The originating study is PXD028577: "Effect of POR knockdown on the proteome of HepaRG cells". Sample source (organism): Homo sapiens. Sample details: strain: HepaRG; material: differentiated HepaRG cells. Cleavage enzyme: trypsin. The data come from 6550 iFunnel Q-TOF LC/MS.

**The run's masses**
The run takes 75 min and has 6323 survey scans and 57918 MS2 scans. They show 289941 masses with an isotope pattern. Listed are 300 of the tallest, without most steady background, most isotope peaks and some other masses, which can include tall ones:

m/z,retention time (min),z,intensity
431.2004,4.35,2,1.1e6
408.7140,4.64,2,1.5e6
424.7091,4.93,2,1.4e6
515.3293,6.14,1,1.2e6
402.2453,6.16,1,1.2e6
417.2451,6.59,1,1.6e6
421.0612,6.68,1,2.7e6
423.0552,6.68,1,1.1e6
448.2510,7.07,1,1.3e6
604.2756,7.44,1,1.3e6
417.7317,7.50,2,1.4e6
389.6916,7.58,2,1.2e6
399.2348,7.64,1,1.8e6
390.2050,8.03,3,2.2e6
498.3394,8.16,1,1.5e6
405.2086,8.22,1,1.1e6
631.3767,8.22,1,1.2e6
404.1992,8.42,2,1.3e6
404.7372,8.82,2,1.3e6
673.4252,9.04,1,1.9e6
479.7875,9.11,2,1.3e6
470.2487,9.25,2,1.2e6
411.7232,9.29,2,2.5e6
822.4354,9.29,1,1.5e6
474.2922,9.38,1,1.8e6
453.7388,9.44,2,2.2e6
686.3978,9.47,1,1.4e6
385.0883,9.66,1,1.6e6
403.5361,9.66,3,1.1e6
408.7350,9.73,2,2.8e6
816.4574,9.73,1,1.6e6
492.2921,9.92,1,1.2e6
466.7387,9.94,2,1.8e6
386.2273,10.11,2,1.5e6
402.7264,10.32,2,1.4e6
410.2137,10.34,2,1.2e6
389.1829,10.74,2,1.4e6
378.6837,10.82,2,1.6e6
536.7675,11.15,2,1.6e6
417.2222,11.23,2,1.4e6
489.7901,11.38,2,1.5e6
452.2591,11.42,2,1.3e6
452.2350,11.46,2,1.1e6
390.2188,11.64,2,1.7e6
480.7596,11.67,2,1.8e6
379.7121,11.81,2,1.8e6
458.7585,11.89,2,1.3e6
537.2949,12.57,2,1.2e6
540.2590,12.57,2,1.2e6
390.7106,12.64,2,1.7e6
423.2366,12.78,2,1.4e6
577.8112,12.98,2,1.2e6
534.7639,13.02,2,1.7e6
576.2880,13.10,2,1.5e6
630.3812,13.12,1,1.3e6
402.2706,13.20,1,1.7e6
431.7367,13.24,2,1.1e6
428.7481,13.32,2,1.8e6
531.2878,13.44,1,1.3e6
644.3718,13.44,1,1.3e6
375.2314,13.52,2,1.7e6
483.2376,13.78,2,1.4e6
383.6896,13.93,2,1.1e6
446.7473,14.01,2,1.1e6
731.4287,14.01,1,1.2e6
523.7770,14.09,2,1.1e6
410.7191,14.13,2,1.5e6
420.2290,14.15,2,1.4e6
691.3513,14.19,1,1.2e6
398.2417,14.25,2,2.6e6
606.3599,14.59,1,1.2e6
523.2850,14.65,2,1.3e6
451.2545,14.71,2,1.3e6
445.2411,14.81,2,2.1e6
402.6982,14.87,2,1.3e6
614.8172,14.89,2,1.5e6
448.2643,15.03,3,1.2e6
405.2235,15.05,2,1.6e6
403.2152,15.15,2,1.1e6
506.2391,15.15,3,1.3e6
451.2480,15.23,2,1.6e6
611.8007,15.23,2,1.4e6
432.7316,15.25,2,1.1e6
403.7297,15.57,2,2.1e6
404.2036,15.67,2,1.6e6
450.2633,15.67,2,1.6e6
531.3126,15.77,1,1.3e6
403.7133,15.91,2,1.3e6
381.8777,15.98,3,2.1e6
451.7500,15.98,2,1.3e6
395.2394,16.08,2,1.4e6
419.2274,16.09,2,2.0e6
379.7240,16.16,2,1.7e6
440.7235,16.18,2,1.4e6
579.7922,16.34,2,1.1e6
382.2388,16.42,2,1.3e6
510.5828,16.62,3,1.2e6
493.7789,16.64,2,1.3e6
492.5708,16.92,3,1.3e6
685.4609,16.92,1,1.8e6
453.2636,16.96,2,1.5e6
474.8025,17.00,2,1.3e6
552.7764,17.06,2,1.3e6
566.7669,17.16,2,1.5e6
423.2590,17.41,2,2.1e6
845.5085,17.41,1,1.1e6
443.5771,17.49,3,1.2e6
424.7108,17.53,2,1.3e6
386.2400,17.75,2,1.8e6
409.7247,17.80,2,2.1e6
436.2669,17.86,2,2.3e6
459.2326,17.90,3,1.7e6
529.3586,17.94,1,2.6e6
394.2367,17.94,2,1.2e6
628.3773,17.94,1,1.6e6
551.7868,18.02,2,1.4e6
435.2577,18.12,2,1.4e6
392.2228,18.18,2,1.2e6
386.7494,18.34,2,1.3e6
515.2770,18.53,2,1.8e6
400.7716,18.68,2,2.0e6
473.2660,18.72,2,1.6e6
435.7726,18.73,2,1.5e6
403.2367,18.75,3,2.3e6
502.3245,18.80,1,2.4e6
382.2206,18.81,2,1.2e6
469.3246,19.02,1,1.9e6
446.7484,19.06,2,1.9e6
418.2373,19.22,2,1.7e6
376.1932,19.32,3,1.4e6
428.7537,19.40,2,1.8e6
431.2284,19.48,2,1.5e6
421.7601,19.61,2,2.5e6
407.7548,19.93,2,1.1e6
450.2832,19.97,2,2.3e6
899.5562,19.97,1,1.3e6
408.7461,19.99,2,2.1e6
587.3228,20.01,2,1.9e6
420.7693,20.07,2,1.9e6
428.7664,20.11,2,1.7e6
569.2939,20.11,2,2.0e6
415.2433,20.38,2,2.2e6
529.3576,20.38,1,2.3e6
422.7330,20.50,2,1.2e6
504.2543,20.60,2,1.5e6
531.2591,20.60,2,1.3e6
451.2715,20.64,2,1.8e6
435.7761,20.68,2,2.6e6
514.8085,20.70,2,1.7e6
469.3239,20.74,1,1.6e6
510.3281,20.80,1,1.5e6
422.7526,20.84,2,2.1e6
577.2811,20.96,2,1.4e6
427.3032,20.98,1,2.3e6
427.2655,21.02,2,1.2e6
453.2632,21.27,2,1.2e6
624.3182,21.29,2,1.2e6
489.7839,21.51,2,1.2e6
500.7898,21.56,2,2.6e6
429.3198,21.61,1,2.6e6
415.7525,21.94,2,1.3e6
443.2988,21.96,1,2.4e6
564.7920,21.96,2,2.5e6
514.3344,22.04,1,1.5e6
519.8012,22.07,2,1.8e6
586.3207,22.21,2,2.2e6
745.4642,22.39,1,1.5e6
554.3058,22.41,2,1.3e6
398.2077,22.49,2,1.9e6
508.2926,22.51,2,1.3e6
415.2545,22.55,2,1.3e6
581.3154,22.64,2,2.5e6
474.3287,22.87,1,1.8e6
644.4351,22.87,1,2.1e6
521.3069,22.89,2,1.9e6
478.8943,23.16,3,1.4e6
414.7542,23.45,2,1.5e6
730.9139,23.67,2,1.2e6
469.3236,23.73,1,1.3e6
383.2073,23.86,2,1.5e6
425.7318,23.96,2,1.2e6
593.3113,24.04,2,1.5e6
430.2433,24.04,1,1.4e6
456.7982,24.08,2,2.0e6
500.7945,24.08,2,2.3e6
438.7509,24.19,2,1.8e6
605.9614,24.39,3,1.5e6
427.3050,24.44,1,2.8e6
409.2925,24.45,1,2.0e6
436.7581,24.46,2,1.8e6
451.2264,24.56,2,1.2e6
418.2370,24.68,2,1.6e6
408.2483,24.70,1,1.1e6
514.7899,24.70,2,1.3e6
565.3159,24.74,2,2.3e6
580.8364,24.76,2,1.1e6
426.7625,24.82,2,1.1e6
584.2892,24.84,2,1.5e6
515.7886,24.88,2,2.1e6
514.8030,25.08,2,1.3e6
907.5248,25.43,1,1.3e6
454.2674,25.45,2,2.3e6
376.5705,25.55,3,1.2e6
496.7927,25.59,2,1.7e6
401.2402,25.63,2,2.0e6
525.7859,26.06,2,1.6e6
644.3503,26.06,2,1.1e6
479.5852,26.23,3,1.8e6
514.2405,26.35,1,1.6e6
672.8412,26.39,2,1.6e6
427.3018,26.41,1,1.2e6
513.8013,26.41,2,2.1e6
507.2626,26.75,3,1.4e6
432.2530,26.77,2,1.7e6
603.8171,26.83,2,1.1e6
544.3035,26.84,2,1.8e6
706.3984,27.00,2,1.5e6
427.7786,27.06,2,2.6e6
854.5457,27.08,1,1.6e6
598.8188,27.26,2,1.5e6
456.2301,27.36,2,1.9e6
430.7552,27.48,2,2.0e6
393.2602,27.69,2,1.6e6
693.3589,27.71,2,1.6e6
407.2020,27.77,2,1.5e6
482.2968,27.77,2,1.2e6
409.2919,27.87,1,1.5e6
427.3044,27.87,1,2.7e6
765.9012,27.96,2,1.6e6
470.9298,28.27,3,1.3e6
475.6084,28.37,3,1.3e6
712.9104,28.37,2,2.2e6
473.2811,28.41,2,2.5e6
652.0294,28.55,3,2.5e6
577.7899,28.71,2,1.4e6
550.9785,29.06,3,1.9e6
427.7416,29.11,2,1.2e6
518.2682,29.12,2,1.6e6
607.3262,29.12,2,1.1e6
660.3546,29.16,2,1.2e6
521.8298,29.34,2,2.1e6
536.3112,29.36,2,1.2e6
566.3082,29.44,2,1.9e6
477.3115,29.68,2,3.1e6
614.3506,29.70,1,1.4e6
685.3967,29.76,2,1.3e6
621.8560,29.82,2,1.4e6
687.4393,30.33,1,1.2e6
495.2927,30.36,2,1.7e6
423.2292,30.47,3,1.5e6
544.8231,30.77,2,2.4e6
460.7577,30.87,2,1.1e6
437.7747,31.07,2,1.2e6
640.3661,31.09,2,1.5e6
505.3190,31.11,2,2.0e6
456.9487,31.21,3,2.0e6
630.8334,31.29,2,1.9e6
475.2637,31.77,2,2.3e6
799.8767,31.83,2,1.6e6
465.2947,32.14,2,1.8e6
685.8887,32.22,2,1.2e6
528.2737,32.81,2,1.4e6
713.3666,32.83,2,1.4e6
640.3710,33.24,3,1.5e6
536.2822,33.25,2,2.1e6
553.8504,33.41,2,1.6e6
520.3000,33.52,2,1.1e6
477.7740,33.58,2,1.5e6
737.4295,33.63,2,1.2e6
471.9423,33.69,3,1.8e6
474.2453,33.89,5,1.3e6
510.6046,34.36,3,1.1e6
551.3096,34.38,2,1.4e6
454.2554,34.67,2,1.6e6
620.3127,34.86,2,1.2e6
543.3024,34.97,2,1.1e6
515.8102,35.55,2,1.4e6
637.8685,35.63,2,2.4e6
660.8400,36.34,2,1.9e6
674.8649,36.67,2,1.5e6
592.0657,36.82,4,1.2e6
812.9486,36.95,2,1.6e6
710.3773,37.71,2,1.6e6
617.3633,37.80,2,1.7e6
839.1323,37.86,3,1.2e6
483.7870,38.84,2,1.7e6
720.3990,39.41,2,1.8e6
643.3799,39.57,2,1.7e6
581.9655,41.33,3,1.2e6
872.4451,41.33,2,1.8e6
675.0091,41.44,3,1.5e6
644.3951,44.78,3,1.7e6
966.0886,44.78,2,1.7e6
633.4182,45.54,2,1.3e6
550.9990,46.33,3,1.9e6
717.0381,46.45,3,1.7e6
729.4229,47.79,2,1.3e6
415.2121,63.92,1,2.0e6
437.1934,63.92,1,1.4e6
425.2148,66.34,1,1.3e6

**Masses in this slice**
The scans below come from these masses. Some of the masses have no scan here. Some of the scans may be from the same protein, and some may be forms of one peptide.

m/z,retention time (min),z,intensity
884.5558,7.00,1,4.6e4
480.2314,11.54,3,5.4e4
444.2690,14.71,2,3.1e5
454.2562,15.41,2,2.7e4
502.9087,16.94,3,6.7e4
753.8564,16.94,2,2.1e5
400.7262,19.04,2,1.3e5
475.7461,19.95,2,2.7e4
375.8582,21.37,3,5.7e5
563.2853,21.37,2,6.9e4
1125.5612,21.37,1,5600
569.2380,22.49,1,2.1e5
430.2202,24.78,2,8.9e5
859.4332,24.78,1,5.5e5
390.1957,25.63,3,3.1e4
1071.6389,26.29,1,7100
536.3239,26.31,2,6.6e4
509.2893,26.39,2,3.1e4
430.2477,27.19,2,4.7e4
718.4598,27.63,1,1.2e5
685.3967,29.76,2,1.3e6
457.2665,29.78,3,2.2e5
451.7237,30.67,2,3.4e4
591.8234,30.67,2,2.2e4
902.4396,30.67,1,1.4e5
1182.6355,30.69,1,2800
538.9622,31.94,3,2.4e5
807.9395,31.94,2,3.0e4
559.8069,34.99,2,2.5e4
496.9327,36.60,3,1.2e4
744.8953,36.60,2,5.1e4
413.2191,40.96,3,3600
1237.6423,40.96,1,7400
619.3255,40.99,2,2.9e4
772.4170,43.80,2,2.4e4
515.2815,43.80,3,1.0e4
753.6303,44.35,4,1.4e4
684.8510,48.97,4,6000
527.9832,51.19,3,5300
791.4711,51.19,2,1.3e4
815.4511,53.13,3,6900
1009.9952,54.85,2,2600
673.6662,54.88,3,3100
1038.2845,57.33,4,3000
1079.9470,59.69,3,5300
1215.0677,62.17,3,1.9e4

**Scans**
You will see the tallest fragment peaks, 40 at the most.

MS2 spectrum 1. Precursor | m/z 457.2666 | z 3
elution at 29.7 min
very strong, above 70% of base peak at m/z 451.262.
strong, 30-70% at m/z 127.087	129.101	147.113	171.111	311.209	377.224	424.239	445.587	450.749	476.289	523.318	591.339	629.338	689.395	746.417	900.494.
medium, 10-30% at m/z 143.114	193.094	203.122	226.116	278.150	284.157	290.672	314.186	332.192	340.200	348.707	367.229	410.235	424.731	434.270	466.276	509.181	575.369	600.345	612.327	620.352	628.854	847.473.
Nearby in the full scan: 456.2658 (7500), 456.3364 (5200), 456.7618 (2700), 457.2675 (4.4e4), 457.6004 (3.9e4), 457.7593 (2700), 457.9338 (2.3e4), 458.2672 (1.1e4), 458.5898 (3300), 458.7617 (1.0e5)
Identified fragments:
- y1, 147.113
- y2, 278.150
- y3, 377.224
- y4, 476.289
- y5, 575.369
- y6, 689.395
- y7, 746.417
- y8, 847.473
- y8^2+, 424.239
- y12^2+, 600.345
- y13^2+, 628.854
- b2, 171.111
- b6, 523.318
- y1-18, 129.101
- y9-18, 900.494
- y9-18^2+, 450.749
- y12-18^2+, 591.339
- y13-17^2+, 620.352
- b5-18, 434.270
- prec-18^3+, 451.262
- int. GPA, 226.116
Sequences that fit: {"LGPALATGNVVVMK": "99%"}
Protein: Aldehyde dehydrogenase, mitochondrial (ALDH2, P05091)

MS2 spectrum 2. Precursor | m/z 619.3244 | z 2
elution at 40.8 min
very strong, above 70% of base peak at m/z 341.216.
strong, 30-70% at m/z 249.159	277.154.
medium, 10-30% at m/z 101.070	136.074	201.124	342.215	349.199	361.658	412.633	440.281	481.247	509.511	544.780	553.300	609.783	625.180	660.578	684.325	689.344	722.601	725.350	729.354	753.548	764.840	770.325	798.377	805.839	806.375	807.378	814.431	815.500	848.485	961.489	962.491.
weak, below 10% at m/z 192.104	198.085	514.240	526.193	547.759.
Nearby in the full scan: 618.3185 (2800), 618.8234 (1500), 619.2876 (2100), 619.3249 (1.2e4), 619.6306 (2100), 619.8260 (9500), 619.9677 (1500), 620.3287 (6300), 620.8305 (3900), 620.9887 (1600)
Identified fragments:
- y3, 341.216
- y4, 440.281
- y7, 814.431
- y8, 961.489
- b2, 277.154
- b4, 481.247
- b6, 798.377
- a2, 249.159
- Imm-Y, 136.074
- y8 isotope, 962.491
Sequences that fit: {"YLFGWMVPPK": "99%"}
Protein: Delta(24)-sterol reductase (DHCR24, Q15392)

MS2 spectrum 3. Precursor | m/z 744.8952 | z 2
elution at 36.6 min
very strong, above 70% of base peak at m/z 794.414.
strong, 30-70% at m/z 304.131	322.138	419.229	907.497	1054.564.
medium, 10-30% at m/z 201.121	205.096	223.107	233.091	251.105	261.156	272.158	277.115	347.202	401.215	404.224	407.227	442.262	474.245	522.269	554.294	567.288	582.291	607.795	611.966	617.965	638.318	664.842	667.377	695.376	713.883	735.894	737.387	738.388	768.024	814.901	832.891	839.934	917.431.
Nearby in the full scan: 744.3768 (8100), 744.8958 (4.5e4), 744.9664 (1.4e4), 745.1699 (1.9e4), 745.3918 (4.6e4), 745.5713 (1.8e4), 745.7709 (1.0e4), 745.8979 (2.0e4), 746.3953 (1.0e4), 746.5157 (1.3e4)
Identified fragments:
- y3, 347.202
- y4, 404.224
- y5, 567.288
- y6, 638.318
- y7, 737.387
- y8, 794.414
- y9, 907.497
- y10, 1054.564
- b2, 251.105
- b3, 322.138
- b5, 582.291
- b6, 695.376
- b2-18, 233.091
- b3-18, 304.131
- a2, 223.107
- a5, 554.294
- a6, 667.377
- prec-18^2+, 735.894
- int. SAL, 272.158
- int. SALF, 419.229
Sequences that fit: {"YSALFLGVAYGATR": "99%"}
Protein: ATP synthase F(0) complex subunit e, mitochondrial (ATP5ME, P56385)

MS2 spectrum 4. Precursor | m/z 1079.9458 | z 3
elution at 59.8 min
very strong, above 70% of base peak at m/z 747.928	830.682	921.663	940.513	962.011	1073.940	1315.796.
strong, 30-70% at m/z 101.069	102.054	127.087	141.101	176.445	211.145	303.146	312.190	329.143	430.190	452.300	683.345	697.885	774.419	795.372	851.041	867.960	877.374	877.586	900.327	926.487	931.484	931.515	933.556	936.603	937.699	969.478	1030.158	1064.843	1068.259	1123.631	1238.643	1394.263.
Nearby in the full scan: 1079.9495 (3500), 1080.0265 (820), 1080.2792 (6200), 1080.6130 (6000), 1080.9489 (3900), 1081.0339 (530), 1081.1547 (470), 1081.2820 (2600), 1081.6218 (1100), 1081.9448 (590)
Identified fragments: nothing assigned
Sequences that fit: not identified

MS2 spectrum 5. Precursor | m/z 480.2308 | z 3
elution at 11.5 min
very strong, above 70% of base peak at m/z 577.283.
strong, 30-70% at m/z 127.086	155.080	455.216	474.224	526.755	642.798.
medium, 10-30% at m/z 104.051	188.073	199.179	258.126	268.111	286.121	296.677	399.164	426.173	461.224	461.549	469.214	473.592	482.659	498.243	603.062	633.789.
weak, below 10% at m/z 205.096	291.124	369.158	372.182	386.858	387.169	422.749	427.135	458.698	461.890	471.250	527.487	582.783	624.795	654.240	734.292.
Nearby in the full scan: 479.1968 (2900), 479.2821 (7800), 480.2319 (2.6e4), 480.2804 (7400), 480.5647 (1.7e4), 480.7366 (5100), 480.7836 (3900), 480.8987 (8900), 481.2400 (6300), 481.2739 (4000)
Identified fragments:
- y5^2+, 296.677
- y10^2+, 498.243
- y11^2+, 526.755
- y12^2+, 577.283
- y13^2+, 642.798
- b2, 155.080
- b3, 286.121
- b4, 387.169
- y13-18^2+, 633.789
- b3-18, 268.111
- b4-18, 369.158
- b5-18, 426.173
- a2, 127.086
- a3, 258.126
- prec-18^3+, 474.224
- int. GF, 205.096
- Imm-M, 104.051
Sequences that fit: {"GPMTGSSGGDR[Dimethyl]GGFK": "30%", "GPMTGSSGGDRGGFK[Dimethyl]": "5%"}
Protein: TATA-binding protein-associated factor 2N (TAF15, Q92804), if the peptide is right

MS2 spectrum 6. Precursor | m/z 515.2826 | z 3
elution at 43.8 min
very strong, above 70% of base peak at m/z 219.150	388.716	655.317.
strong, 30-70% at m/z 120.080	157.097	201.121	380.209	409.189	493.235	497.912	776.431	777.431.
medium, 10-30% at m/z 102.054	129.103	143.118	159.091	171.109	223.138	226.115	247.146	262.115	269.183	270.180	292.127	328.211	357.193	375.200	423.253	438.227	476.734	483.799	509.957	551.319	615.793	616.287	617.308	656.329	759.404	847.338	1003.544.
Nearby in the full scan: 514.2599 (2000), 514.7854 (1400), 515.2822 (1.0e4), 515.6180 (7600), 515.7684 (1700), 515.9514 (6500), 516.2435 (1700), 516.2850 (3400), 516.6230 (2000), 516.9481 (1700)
Identified fragments:
- y3, 438.227
- y4, 551.319
- y6, 776.431
- y6^2+, 388.716
- y8, 1003.544
- b2, 247.146
- b5, 655.317
- y1-18, 129.103
- y6-17, 759.404
- y6-17^2+, 380.209
- a2, 219.150
- int. PQ, 226.115
- int. FN, 262.115
- int. QY, 292.127
- int. FNI, 375.200
- Imm-F, 120.080
- y6 isotope, 777.431
Sequences that fit: {"FVFFNIPQIQYK": "99%"}
Protein: Small ribosomal subunit protein mS25 (MRPS25, P82663)

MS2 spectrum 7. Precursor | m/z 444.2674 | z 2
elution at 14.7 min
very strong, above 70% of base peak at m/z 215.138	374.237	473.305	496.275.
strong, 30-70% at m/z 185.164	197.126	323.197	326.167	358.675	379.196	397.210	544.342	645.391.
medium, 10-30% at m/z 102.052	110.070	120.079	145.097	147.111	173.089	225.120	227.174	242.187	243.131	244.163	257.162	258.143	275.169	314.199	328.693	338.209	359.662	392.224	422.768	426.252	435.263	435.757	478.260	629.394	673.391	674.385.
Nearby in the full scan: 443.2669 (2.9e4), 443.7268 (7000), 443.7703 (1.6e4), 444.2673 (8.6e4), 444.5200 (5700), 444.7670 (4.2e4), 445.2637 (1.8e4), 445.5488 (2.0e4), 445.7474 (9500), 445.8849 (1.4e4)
Identified fragments:
- y1, 147.111
- y2, 275.169
- y3, 374.237
- y4, 473.305
- y5, 544.342
- y6, 645.391
- y6^2+, 323.197
- b2, 243.131
- y2-17, 258.143
- b2-18, 225.120
- b3-18, 326.167
- b4-18, 397.210
- b5-18, 496.275
- a2, 215.138
- int. TA-28, 145.097
- int. TA, 173.089
Sequences that fit: {"ELTAVVQK": "90%"}
Protein: Small ribosomal subunit protein uS3 (RPS3, P23396)

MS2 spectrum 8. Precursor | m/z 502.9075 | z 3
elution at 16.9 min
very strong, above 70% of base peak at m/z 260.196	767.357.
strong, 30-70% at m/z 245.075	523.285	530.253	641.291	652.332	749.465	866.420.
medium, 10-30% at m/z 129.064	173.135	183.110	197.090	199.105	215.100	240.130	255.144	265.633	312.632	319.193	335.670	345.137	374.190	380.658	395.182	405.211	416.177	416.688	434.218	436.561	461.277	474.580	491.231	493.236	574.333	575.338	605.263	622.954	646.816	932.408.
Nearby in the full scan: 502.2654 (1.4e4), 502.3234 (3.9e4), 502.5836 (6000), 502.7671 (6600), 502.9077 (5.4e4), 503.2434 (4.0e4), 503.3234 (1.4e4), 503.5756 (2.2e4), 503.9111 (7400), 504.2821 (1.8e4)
Identified fragments:
- y4, 523.285
- y5, 652.332
- y6, 767.357
- y7, 866.420
- b4, 416.177
- b6, 641.291
- y3-17, 405.211
Sequences that fit: {"TEQGPQVDETQFK": "90%"}
Protein: Aldehyde dehydrogenase, mitochondrial (ALDH2, P05091)

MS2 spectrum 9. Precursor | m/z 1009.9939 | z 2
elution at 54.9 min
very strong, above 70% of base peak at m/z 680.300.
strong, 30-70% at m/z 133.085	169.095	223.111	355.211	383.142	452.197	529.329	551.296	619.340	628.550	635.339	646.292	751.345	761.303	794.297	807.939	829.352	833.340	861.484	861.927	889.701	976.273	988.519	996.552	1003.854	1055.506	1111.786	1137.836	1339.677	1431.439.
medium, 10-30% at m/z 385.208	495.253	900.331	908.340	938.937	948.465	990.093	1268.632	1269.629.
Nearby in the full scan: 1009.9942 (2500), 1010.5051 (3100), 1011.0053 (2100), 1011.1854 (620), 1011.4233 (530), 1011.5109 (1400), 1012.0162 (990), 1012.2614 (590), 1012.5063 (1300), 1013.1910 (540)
Identified fragments:
- y3, 383.142
- y6, 680.300
- y7, 751.345
- b2, 169.095
- b5, 551.296
- b12, 1268.632
- b13, 1339.677
- b12 isotope, 1269.629
Sequences that fit: {"APPWVPAMGFTLAPSLGC[Carbamidomethyl]F": "85%"}
Protein: Translocator protein (TSPO, P30536)

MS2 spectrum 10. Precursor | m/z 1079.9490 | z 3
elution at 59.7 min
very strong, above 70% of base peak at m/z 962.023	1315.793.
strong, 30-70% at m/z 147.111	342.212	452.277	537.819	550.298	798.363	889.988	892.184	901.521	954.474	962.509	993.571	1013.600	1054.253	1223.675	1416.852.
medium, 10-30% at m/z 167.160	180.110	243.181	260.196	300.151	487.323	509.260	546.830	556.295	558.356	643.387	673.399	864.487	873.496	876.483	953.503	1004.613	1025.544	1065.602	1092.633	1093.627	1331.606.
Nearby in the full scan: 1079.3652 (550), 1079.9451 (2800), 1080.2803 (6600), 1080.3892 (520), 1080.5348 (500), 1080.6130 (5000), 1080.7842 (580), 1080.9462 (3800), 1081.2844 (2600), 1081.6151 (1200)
Identified fragments:
- y1, 147.111
- y2, 260.196
- y4, 487.323
- y5, 558.356
- y9, 1004.613
- y12, 1315.793
- y13, 1416.852
- b11, 993.571
- b12, 1092.633
- b13, 1223.675
- b19^2+, 962.023
- y16-17^2+, 864.487
- b10-18, 876.483
- b19-17^2+, 953.503
- int. K[Carbamyl]VA, 342.212
- b12 isotope, 1093.627
Sequences that fit: {"LGPALATGNVVVMK[Carbamyl]VAEQTPLTALYVANLIK": "35%"}
Protein: Aldehyde dehydrogenase, mitochondrial (ALDH2, P05091), if the peptide is right

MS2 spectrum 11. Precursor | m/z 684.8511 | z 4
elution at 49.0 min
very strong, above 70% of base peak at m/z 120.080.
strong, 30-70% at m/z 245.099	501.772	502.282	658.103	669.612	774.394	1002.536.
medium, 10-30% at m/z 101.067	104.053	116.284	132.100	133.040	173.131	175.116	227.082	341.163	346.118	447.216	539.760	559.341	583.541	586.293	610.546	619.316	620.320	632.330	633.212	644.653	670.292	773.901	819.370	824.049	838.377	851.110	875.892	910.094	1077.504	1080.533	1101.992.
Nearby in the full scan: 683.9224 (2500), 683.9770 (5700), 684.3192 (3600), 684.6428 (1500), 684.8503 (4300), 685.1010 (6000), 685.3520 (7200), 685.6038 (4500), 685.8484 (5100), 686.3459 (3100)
Identified fragments:
- y8, 1002.536
- y8^2+, 501.772
- y10^2+, 632.330
- y12^2+, 773.901
- b6, 619.316
- b10, 1077.504
- int. C[Carbamidomethyl]GQ, 346.118
- Imm-M, 104.053
- Imm-F, 120.080
- Imm-C(cam), 133.040
Sequences that fit: {"HEPVGVC[Carbamidomethyl]GQIIPWNFPLLM[Oxidation]QAWK": "60%"}
Protein: Aldehyde dehydrogenase, mitochondrial (ALDH2, P05091), if the peptide is right

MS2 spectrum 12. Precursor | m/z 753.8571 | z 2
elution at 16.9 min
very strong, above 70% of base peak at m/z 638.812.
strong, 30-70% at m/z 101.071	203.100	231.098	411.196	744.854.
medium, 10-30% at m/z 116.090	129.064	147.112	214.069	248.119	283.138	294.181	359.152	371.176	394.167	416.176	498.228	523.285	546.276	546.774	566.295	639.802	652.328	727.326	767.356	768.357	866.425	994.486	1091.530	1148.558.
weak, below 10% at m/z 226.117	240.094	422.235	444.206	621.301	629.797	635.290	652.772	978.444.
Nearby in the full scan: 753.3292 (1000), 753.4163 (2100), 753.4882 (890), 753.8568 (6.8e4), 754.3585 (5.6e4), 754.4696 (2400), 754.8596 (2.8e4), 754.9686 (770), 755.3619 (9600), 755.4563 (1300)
The same neutral mass as scan 8, at another charge and at about the same time. Recurring here: scan 8's b4, y4, y5, y6 and y7.
Identified fragments:
- y1, 147.112
- y2, 294.181
- y3, 422.235
- y4, 523.285
- y5, 652.328
- y6, 767.356
- y7, 866.425
- y8, 994.486
- y9, 1091.530
- y9^2+, 546.276
- y10, 1148.558
- y11^2+, 638.812
- b2, 231.098
- b3, 359.152
- b4, 416.176
- y11-18^2+, 629.797
- a2, 203.100
- prec-18^2+, 744.854
- int. PQ, 226.117
- int. QGP, 283.138
- int. QGPQ, 411.196
- Imm-Q, 101.071
Sequences that fit: {"TEQGPQVDETQFK": "99%"}
Protein: Aldehyde dehydrogenase, mitochondrial (ALDH2, P05091)

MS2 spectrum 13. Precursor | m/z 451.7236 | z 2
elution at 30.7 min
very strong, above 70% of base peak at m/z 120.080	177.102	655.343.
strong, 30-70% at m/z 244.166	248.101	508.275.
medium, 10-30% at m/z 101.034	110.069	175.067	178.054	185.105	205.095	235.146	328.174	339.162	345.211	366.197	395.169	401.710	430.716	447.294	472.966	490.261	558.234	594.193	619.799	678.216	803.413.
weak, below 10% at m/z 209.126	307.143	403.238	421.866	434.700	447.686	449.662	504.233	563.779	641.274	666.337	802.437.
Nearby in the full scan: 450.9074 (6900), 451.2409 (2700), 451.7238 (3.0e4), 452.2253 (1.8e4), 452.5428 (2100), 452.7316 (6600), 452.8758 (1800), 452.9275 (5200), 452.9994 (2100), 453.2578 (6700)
Identified fragments:
- y2, 244.166
- y3, 345.211
- y4, 508.275
- y5, 655.343
- y5^2+, 328.174
- y6^2+, 401.710
- b1, 101.034
- b2, 248.101
- b3, 395.169
- b4, 558.234
- y4-18, 490.261
- b5-18, 641.274
- Imm-F, 120.080
Sequences that fit: {"[Carbamyl]-GFFYTPK": "85%"}
Protein: Insulin (INS, P01308) (or a close relative)

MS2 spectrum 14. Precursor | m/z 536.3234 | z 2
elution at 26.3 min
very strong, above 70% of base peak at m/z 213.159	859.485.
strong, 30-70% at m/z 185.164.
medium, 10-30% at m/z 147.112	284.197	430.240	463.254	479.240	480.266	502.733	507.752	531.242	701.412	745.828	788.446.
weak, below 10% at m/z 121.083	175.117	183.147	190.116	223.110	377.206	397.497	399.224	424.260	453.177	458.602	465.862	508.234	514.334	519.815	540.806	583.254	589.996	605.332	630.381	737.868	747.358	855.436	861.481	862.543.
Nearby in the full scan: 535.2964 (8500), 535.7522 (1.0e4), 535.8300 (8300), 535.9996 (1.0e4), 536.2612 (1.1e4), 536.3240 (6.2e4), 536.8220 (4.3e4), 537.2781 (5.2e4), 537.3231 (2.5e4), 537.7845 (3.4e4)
Identified fragments:
- y1, 147.112
- y5, 630.381
- y6, 701.412
- y7, 788.446
- y8, 859.485
- y8^2+, 430.240
- b2, 213.159
- b3, 284.197
- b5-18, 424.260
- a2, 185.164
Sequences that fit: {"LVASAEQLLK": "99%"}
Protein: Dipeptidyl peptidase 3 (DPP3, Q9NY33)

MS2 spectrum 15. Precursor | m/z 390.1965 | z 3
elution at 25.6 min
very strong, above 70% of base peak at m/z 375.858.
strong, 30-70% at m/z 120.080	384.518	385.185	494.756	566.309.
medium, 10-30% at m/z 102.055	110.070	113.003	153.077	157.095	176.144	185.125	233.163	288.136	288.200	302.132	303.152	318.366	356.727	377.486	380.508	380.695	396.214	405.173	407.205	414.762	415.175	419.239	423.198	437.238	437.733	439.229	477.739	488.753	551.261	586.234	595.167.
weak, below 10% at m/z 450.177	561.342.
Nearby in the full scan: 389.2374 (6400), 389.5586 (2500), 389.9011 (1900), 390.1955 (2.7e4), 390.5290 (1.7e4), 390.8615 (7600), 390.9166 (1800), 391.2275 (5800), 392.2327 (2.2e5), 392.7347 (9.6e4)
Identified fragments:
- y2, 288.200
- y3, 419.239
- y4, 566.309
- y6^2+, 380.695
- y7^2+, 437.238
- y8^2+, 494.756
- b5^2+, 302.132
- a1, 153.077
- prec-17^3+, 384.518
- Imm-H, 110.070
- Imm-F, 120.080
Sequences that fit: {"[Carbamyl]-HDLGHFMLR": "85%"}
Protein: Flavin reductase (NADPH) (BLVRB, P30043)

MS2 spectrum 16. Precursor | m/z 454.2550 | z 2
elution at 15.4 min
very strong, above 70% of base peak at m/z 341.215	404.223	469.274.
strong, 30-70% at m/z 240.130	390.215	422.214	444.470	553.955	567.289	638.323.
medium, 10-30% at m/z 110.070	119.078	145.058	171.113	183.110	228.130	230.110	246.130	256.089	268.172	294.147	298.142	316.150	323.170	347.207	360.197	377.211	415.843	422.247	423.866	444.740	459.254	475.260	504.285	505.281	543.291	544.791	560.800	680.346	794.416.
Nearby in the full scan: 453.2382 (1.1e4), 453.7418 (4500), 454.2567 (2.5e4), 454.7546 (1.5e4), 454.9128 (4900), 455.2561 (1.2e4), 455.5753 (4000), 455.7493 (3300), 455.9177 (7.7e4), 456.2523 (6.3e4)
Against scan 3, the neutral mass is about 581.28 Da lighter. Recurring here: that scan's y3, y4, y5, y6 and y8.
Identified fragments:
- y3, 347.207
- y4, 404.223
- y5, 567.289
- y6, 638.323
- y8, 794.416
- b2, 171.113
- b4, 341.215
- b5, 504.285
- y7-18^2+, 360.197
- b6-18, 543.291
Sequences that fit: {"LGVAYGATR": "99%"}
Protein: ATP synthase F(0) complex subunit e, mitochondrial (ATP5ME, P56385)

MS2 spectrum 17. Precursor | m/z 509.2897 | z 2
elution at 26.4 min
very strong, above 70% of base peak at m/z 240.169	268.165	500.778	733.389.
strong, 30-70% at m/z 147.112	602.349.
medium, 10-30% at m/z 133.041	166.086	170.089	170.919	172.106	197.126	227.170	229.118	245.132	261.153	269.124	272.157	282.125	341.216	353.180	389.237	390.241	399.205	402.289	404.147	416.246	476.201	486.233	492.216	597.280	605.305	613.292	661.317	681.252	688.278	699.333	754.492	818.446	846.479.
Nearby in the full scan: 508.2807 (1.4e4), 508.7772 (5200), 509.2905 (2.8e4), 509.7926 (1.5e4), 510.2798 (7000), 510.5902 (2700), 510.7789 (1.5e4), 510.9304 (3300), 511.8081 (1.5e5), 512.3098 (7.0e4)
Identified fragments:
- y1, 147.112
- y2, 261.153
- y5, 602.349
- y6, 733.389
- y7, 846.479
- b1, 172.106
- b2-17, 268.165
- b3-17, 399.205
- prec-17^2+, 500.778
- int. LD, 229.118
- int. LM, 245.132
Sequences that fit: {"[Carbamyl]-KLMLDLNK": "80%", "K[Carbamyl]LMLDLNK": "10%"}
Protein: Trifunctional enzyme subunit beta, mitochondrial (HADHB, P55084)

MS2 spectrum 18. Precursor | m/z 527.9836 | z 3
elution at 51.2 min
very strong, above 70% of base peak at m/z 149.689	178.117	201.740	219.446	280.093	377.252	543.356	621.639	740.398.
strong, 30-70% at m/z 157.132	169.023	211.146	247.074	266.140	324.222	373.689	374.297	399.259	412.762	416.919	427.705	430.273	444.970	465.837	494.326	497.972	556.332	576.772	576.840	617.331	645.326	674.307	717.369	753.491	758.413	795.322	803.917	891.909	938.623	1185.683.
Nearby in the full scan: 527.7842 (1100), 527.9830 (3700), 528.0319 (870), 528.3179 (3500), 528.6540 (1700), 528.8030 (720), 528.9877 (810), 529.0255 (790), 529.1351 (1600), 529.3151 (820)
Identified fragments:
- y4, 430.273
- y5, 543.356
- y7, 753.491
- y7^2+, 377.252
- b4, 399.259
- b6, 645.326
- b7, 758.413
- b7-18, 740.398
- a2, 157.132
- a6, 617.331
Sequences that fit: {"LALTMDLAPLLLAAR": "90%"}
Protein: UPF0598 protein C8orf82 (C8orf82, Q6P1X6)

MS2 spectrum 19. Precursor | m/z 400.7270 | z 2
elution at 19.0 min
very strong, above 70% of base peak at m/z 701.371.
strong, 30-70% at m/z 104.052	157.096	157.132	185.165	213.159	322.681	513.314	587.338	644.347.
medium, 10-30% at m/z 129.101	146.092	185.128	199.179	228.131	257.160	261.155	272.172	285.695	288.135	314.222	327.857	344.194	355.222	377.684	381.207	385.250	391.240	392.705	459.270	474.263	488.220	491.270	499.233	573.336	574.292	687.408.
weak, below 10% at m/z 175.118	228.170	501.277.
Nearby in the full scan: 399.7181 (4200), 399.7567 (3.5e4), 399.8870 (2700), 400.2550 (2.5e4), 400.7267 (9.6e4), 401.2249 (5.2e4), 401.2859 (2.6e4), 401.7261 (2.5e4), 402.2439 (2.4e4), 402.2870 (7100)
Identified fragments:
- y1, 175.118
- y2, 272.172
- y3, 385.250
- y4, 513.314
- y4^2+, 257.160
- y5, 644.347
- y5^2+, 322.681
- y6, 701.371
- b2, 157.096
- b3, 288.135
- a2, 129.101
- Imm-M, 104.052
Sequences that fit: {"VGMQIPR": "99%"}
Protein: NADH-ubiquinone oxidoreductase 75 kDa subunit, mitochondrial (NDUFS1, P28331)

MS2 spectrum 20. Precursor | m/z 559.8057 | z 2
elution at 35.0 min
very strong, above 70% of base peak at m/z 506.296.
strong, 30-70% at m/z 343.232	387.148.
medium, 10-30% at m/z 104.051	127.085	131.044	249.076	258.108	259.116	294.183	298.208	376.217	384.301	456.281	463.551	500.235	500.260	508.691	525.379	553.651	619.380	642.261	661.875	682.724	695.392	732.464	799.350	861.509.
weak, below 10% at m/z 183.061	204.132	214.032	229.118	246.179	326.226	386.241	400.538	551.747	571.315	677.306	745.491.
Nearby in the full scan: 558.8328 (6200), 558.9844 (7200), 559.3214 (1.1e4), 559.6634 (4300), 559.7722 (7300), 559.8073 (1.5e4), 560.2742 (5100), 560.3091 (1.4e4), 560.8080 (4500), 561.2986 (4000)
Identified fragments:
- y5, 619.380
- y6, 732.464
- y7, 861.509
- b2, 258.108
- b3, 387.148
- b4, 500.235
- y3-18, 386.241
Sequences that fit: {"EQELKSRTK": "70%"}
Protein: Titin (TTN, Q8WZ42), if the peptide is right

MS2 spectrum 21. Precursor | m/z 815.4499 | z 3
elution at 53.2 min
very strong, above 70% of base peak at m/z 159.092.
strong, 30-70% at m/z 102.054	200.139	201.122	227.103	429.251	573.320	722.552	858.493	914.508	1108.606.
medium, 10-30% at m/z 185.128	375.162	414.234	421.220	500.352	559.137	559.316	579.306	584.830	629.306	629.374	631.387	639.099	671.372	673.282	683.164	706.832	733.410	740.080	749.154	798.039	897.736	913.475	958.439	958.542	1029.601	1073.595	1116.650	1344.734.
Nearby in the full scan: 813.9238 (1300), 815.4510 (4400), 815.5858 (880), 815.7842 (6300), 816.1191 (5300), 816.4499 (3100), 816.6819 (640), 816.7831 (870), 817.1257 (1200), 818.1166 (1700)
Identified fragments:
- y4, 500.352
- y5, 631.387
- y7^2+, 429.251
- y8, 914.508
- y20^2+, 1108.606
- b10, 1073.595
- b12^2+, 629.374
- b13, 1344.734
- b11-18^2+, 584.830
- a2, 201.122
- int. PSVH, 421.220
- Imm-E, 102.054
- Imm-W, 159.092
Sequences that fit: {"DLPPSVHLLTLASWGPEMVLLR": "90%"}
Protein: Lysosomal alpha-mannosidase (MAN2B1, O00754)

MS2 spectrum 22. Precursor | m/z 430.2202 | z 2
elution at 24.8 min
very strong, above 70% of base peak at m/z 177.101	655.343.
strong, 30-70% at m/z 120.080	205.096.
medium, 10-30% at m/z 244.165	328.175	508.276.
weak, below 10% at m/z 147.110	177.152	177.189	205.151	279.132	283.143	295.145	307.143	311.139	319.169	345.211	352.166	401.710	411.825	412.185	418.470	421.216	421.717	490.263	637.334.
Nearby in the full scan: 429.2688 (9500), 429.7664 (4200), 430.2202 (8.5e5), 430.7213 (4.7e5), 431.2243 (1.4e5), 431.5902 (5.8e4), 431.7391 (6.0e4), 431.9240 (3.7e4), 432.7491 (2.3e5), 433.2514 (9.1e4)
Relative to scan 13, this peptide measures about 43.01 Da lighter. Recurring here: that scan's y2, y3, y4, y5, y5^2+ and y6^2+. Moved by the same mass: scan 13's b2 to 205.096, b3 to 352.166.
Identified fragments:
- y1, 147.110
- y2, 244.165
- y3, 345.211
- y4, 508.276
- y5, 655.343
- y5^2+, 328.175
- y6^2+, 401.710
- b2, 205.096
- b3, 352.166
- y4-18, 490.263
- y5-18, 637.334
- y5-18^2+, 319.169
- a2, 177.101
- prec-18^2+, 421.216
- int. FY-28, 283.143
- int. FF, 295.145
- int. FY, 311.139
- int. FYT, 412.185
- Imm-F, 120.080
Sequences that fit: {"GFFYTPK": "99%"}
Protein: Insulin (INS, P01308) (or a close relative)

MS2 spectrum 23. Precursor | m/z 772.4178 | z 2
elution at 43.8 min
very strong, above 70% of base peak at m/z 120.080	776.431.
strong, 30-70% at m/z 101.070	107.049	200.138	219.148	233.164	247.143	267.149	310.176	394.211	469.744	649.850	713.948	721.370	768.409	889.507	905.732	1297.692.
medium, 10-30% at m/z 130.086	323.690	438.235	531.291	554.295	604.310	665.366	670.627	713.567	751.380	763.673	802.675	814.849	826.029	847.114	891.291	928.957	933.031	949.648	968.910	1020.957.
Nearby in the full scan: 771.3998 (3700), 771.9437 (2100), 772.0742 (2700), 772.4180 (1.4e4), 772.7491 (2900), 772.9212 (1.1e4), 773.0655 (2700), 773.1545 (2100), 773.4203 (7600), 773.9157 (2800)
The same neutral mass as scan 6, in a different charge state and at about the same time. The peaks in common include scan 6's b2, y3 and y6.
Identified fragments:
- y2, 310.176
- y3, 438.235
- y6, 776.431
- y7, 889.507
- y10, 1297.692
- b2, 247.143
- b3, 394.211
- b6, 768.409
- y1-17, 130.086
- b6-17, 751.380
- a2, 219.148
- Imm-Q, 101.070
- Imm-F, 120.080
Sequences that fit: {"FVFFNIPQIQYK": "99%"}
Protein: Small ribosomal subunit protein mS25 (MRPS25, P82663)

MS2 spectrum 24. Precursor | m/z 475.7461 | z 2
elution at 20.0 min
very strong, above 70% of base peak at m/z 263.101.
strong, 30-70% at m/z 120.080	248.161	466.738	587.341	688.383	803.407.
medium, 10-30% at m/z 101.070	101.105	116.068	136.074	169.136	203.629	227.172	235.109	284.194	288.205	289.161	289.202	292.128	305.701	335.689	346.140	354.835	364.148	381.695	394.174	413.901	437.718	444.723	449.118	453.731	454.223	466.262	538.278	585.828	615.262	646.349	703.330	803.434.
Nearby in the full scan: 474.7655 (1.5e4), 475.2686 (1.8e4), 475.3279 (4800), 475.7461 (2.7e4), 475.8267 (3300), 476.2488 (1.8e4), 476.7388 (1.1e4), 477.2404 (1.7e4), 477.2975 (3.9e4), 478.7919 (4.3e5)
Identified fragments:
- y2, 248.161
- y5, 587.341
- y6, 688.383
- y7, 803.407
- b2, 263.101
- b3, 364.148
- b6, 703.330
- y6-18^2+, 335.689
- b3-18, 346.140
- a2, 235.109
- prec-18^2+, 466.738
- Imm-F, 120.080
Sequences that fit: {"FDTPLETK": "90%"}
Protein: Lysosomal alpha-mannosidase (MAN2B1, O00754)

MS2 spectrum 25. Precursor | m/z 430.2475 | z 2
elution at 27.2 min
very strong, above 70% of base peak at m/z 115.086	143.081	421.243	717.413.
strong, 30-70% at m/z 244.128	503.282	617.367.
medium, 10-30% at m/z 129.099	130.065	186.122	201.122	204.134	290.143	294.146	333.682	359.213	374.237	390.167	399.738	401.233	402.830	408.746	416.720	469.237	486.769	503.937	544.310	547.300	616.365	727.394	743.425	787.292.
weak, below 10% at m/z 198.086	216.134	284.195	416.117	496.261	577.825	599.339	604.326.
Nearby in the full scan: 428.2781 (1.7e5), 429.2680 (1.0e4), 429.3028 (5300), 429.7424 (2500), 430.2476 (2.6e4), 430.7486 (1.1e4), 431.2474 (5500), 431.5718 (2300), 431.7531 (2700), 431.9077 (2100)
Identified fragments:
- y2, 204.134
- y4, 374.237
- y5, 503.282
- y6, 616.365
- y7, 717.413
- y7^2+, 359.213
- b1, 143.081
- b2, 244.128
- b5, 599.339
- y2-18, 186.122
- a1, 115.086
- a2, 216.134
- prec-18^2+, 421.243
Sequences that fit: {"[Carbamyl]-VTLELGGK": "80%"}
Protein: Aldehyde dehydrogenase, mitochondrial (ALDH2, P05091) (or a close relative), if the peptide is right

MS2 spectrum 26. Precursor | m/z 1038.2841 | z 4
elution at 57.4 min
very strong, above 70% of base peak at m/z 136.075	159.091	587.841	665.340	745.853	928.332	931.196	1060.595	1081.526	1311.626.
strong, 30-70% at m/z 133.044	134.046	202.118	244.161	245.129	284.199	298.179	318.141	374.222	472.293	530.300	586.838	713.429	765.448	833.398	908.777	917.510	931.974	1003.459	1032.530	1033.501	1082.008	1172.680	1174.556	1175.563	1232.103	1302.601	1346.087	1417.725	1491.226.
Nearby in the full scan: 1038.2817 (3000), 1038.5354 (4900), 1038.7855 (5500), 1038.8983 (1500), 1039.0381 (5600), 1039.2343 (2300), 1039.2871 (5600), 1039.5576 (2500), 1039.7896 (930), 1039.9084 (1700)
Identified fragments:
- y2, 244.161
- y10^2+, 530.300
- y11, 1172.680
- y11^2+, 586.838
- y14^2+, 765.448
- b18^2+, 1081.526
- b19^2+, 1174.556
- b7-18, 833.398
- b21-17^2+, 1302.601
- a1, 133.044
- Imm-Y, 136.075
- Imm-W, 159.091
Sequences that fit: {"C[Carbamidomethyl]LQQALHTFQN[Ammonia-loss]DIHVYPIWLC[Carbamidomethyl]PFILPSQPGLVHPK": "10%", "C[Carbamidomethyl]LQQALHTFQ[Ammonia-loss]NDIHVYPIWLC[Carbamidomethyl]PFILPSQPGLVHPK": "10%", "C[Carbamidomethyl]LQ[Ammonia-loss]QALHTFQNDIHVYPIWLC[Carbamidomethyl]PFILPSQPGLVHPK": "10%", "C[Carbamidomethyl]LQQ[Ammonia-loss]ALHTFQNDIHVYPIWLC[Carbamidomethyl]PFILPSQPGLVHPK": "10%"}
Protein: Delta(24)-sterol reductase (DHCR24, Q15392), if the peptide is right

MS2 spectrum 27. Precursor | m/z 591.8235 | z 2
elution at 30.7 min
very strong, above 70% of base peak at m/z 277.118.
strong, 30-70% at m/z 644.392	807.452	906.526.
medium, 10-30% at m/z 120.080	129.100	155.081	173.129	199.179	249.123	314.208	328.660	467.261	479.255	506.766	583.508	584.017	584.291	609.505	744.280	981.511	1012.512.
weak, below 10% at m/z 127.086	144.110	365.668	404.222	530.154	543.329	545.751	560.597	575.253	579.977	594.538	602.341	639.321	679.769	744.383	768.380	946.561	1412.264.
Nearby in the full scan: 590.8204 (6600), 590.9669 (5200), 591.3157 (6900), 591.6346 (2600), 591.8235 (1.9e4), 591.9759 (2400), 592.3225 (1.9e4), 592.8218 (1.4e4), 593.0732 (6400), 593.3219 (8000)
Identified fragments:
- y6, 644.392
- y7, 807.452
- y8, 906.526
- b2, 277.118
- a2, 249.123
- Imm-F, 120.080
Sequences that fit: {"FEVYPVSLTK": "90%"}
Protein: UDP-glucuronosyltransferase 2B4 (UGT2B4, P06133)

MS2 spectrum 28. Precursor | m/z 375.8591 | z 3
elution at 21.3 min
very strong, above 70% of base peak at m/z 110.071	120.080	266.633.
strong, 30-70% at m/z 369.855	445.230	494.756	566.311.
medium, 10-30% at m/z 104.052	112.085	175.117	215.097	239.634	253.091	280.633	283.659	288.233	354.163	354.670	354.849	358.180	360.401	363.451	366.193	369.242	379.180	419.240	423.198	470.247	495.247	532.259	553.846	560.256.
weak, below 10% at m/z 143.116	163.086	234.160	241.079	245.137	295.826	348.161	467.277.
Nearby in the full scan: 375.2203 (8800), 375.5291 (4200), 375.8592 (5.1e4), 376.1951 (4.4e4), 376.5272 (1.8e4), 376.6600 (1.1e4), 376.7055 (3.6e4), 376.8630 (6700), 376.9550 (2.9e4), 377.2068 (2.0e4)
Against scan 15, the neutral mass is about 43.01 Da lighter. The peaks in common include that scan's y3, y4 and y8^2+. Shifted by that mass, divided by the ion's charge: scan 15's b5^2+ to 280.633.
Identified fragments:
- y1, 175.117
- y3, 419.240
- y4, 566.311
- y4^2+, 283.659
- y8^2+, 494.756
- b2, 253.091
- b4, 423.198
- b5, 560.256
- b5^2+, 280.633
- b6^2+, 354.163
- b3-18, 348.161
- a5, 532.259
- prec-18^3+, 369.855
- Imm-M, 104.052
- Imm-H, 110.071
- Imm-R-17, 112.085
- Imm-F, 120.080
Sequences that fit: {"HDLGHFMLR": "99%"}
Protein: Flavin reductase (NADPH) (BLVRB, P30043)

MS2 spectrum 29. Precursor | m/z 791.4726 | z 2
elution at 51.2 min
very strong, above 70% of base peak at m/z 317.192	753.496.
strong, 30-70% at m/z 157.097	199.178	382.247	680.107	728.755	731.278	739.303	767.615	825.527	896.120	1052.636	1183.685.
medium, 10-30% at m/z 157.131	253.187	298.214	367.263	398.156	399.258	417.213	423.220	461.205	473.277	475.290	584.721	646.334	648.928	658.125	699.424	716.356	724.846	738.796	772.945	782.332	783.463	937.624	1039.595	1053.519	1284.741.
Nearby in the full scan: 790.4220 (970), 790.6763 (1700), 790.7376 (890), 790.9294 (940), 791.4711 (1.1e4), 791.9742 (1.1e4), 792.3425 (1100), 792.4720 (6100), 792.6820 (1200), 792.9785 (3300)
Identified fragments:
- y3, 317.192
- y7, 753.496
- y9, 937.624
- y10, 1052.636
- y11, 1183.685
- y12, 1284.741
- y13^2+, 699.424
- b3, 298.214
- b4, 399.258
- b10, 1039.595
- a2, 157.131
- int. LTMD, 461.205
Sequences that fit: {"LALTMDLAPLLLAAR": "99%"}
Protein: UPF0598 protein C8orf82 (C8orf82, Q6P1X6)

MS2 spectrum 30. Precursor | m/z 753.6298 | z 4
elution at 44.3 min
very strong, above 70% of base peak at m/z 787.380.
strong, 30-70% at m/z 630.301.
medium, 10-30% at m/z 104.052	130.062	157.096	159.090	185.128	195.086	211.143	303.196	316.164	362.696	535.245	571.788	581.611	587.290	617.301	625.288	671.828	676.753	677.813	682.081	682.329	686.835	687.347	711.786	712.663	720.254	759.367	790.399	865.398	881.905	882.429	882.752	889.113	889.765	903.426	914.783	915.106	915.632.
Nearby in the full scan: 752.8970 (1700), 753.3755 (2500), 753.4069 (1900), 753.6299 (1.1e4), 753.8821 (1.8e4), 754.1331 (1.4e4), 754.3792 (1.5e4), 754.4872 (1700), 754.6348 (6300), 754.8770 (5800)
Identified fragments:
- y8, 865.398
- y12^2+, 630.301
- y13^2+, 686.835
- y16^2+, 787.380
- y17^3+, 587.290
- y18^3+, 625.288
- y24^3+, 882.429
- y25^3+, 914.783
- b2, 157.096
- Imm-W, 159.090
Sequences that fit: {"VGLPPLEK[Carbamyl]FNNWGGSLSLGHPFGATGC[Carbamidomethyl]R": "30%", "[Carbamyl]-VGLPPLEKFNNWGGSLSLGHPFGATGC[Carbamidomethyl]R": "5%"}
Protein: Trifunctional enzyme subunit beta, mitochondrial (HADHB, P55084), if the peptide is right

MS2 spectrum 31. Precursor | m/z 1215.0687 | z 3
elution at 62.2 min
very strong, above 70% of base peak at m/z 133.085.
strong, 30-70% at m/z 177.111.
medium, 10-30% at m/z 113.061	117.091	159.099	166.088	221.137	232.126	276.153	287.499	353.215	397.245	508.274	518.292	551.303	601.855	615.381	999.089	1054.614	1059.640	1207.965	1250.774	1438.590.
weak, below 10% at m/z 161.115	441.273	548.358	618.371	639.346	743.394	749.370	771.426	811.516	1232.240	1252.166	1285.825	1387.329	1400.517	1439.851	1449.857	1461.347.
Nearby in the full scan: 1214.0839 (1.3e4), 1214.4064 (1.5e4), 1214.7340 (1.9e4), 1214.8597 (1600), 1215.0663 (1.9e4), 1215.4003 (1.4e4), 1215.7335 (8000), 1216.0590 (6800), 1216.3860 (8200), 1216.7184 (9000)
Identified fragments: nothing assigned
Sequences that fit: unidentified

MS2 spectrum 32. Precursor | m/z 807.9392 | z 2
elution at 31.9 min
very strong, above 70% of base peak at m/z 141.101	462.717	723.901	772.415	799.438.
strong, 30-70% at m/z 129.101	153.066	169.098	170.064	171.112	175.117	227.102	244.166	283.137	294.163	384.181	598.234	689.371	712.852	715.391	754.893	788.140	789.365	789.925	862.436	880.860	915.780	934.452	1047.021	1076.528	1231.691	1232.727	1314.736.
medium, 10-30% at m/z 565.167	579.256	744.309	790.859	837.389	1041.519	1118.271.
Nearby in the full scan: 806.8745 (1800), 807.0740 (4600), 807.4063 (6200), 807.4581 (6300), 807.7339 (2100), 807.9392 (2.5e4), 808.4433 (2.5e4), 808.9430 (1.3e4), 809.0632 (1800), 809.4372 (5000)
Identified fragments:
- y10, 1231.691
- y12^2+, 723.901
- y13^2+, 772.415
- b2, 169.098
- b3, 283.137
- b4, 384.181
- y1-18, 129.101
- y11-18, 1314.736
- y12-17^2+, 715.391
- b9-17, 934.452
- a2, 141.101
- prec-17^2+, 799.438
Sequences that fit: {"APNTPDILEIEFKK": "90%"}
Protein: Argininosuccinate synthase (ASS1, P00966)

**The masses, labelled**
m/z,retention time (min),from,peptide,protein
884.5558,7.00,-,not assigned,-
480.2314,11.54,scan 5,GPMTGSSGGDR[Dimethyl]GGFK (only a guess),"TAF15, if the peptide is right"
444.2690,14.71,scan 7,ELTAVVQK,RPS3
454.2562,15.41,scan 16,LGVAYGATR,ATP5ME
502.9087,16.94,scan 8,TEQGPQVDETQFK,ALDH2
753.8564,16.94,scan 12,TEQGPQVDETQFK,ALDH2
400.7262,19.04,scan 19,VGMQIPR,NDUFS1
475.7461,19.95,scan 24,FDTPLETK,MAN2B1
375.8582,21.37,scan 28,HDLGHFMLR,BLVRB
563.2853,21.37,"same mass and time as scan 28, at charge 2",HDLGHFMLR,BLVRB
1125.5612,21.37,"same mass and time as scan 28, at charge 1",HDLGHFMLR,BLVRB
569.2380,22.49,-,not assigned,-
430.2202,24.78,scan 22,GFFYTPK,INS (or a close relative)
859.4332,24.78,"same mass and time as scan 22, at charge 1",GFFYTPK,INS (or a close relative)
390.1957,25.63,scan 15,[Carbamyl]-HDLGHFMLR,BLVRB
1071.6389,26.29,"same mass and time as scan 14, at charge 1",LVASAEQLLK,DPP3
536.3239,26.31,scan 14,LVASAEQLLK,DPP3
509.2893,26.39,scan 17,[Carbamyl]-KLMLDLNK (site uncertain),HADHB
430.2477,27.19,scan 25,[Carbamyl]-VTLELGGK (uncertain),"ALDH2 (or a close relative), if the peptide is right"
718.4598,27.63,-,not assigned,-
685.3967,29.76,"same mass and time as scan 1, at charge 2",LGPALATGNVVVMK,ALDH2
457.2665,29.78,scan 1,LGPALATGNVVVMK,ALDH2
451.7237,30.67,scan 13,[Carbamyl]-GFFYTPK,INS (or a close relative)
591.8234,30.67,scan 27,FEVYPVSLTK,UGT2B4
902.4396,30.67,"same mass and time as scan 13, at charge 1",[Carbamyl]-GFFYTPK,INS (or a close relative)
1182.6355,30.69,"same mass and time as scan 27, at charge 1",FEVYPVSLTK,UGT2B4
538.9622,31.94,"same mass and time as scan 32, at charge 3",APNTPDILEIEFKK,ASS1
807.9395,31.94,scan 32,APNTPDILEIEFKK,ASS1
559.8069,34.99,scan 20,EQELKSRTK (uncertain),"TTN, if the peptide is right"
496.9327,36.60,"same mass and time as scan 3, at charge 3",YSALFLGVAYGATR,ATP5ME
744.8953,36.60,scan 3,YSALFLGVAYGATR,ATP5ME
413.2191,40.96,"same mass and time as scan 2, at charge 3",YLFGWMVPPK,DHCR24
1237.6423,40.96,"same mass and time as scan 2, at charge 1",YLFGWMVPPK,DHCR24
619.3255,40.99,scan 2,YLFGWMVPPK,DHCR24
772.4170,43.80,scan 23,FVFFNIPQIQYK,MRPS25
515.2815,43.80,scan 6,FVFFNIPQIQYK,MRPS25
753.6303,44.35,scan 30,VGLPPLEK[Carbamyl]FNNWGGSLSLGHPFGATGC[Carbamidomethyl]R (only a guess),"HADHB, if the peptide is right"
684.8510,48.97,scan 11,HEPVGVC[Carbamidomethyl]GQIIPWNFPLLM[Oxidation]QAWK (uncertain),"ALDH2, if the peptide is right"
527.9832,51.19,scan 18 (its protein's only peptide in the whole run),LALTMDLAPLLLAAR,C8orf82 (rests on one peptide)
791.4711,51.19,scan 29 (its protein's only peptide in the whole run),LALTMDLAPLLLAAR,C8orf82 (rests on one peptide)
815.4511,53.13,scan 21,DLPPSVHLLTLASWGPEMVLLR,MAN2B1
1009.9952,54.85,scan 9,APPWVPAMGFTLAPSLGC[Carbamidomethyl]F,TSPO
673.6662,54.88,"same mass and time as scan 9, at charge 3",APPWVPAMGFTLAPSLGC[Carbamidomethyl]F,TSPO
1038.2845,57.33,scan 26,C[Carbamidomethyl]LQQALHTFQN[Ammonia-loss]DIHVYPIWLC[Carbamidomethyl]PFILPSQPGLVHPK (only a guess),"DHCR24, if the peptide is right"
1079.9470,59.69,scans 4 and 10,LGPALATGNVVVMK[Carbamyl]VAEQTPLTALYVANLIK (only a guess),"ALDH2, if the peptide is right"
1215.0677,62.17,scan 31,not assigned,-

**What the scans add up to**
- Scans 1, 8 and 12: 2 peptides of Aldehyde dehydrogenase, mitochondrial (ALDH2, P05091). These scans cover residues 196-209 and 356-368 of its 517 residues. Scans 10, 11 and 25 may belong here too.
- Scans 3 and 16: 2 peptides of ATP synthase F(0) complex subunit e, mitochondrial (ATP5ME, P56385). These scans cover residues 16-29 of its 69 residues.
- Scans 21 and 24: 2 peptides of Lysosomal alpha-mannosidase (MAN2B1, O00754). These scans cover residues 733-740 and 895-916 of its 1011 residues.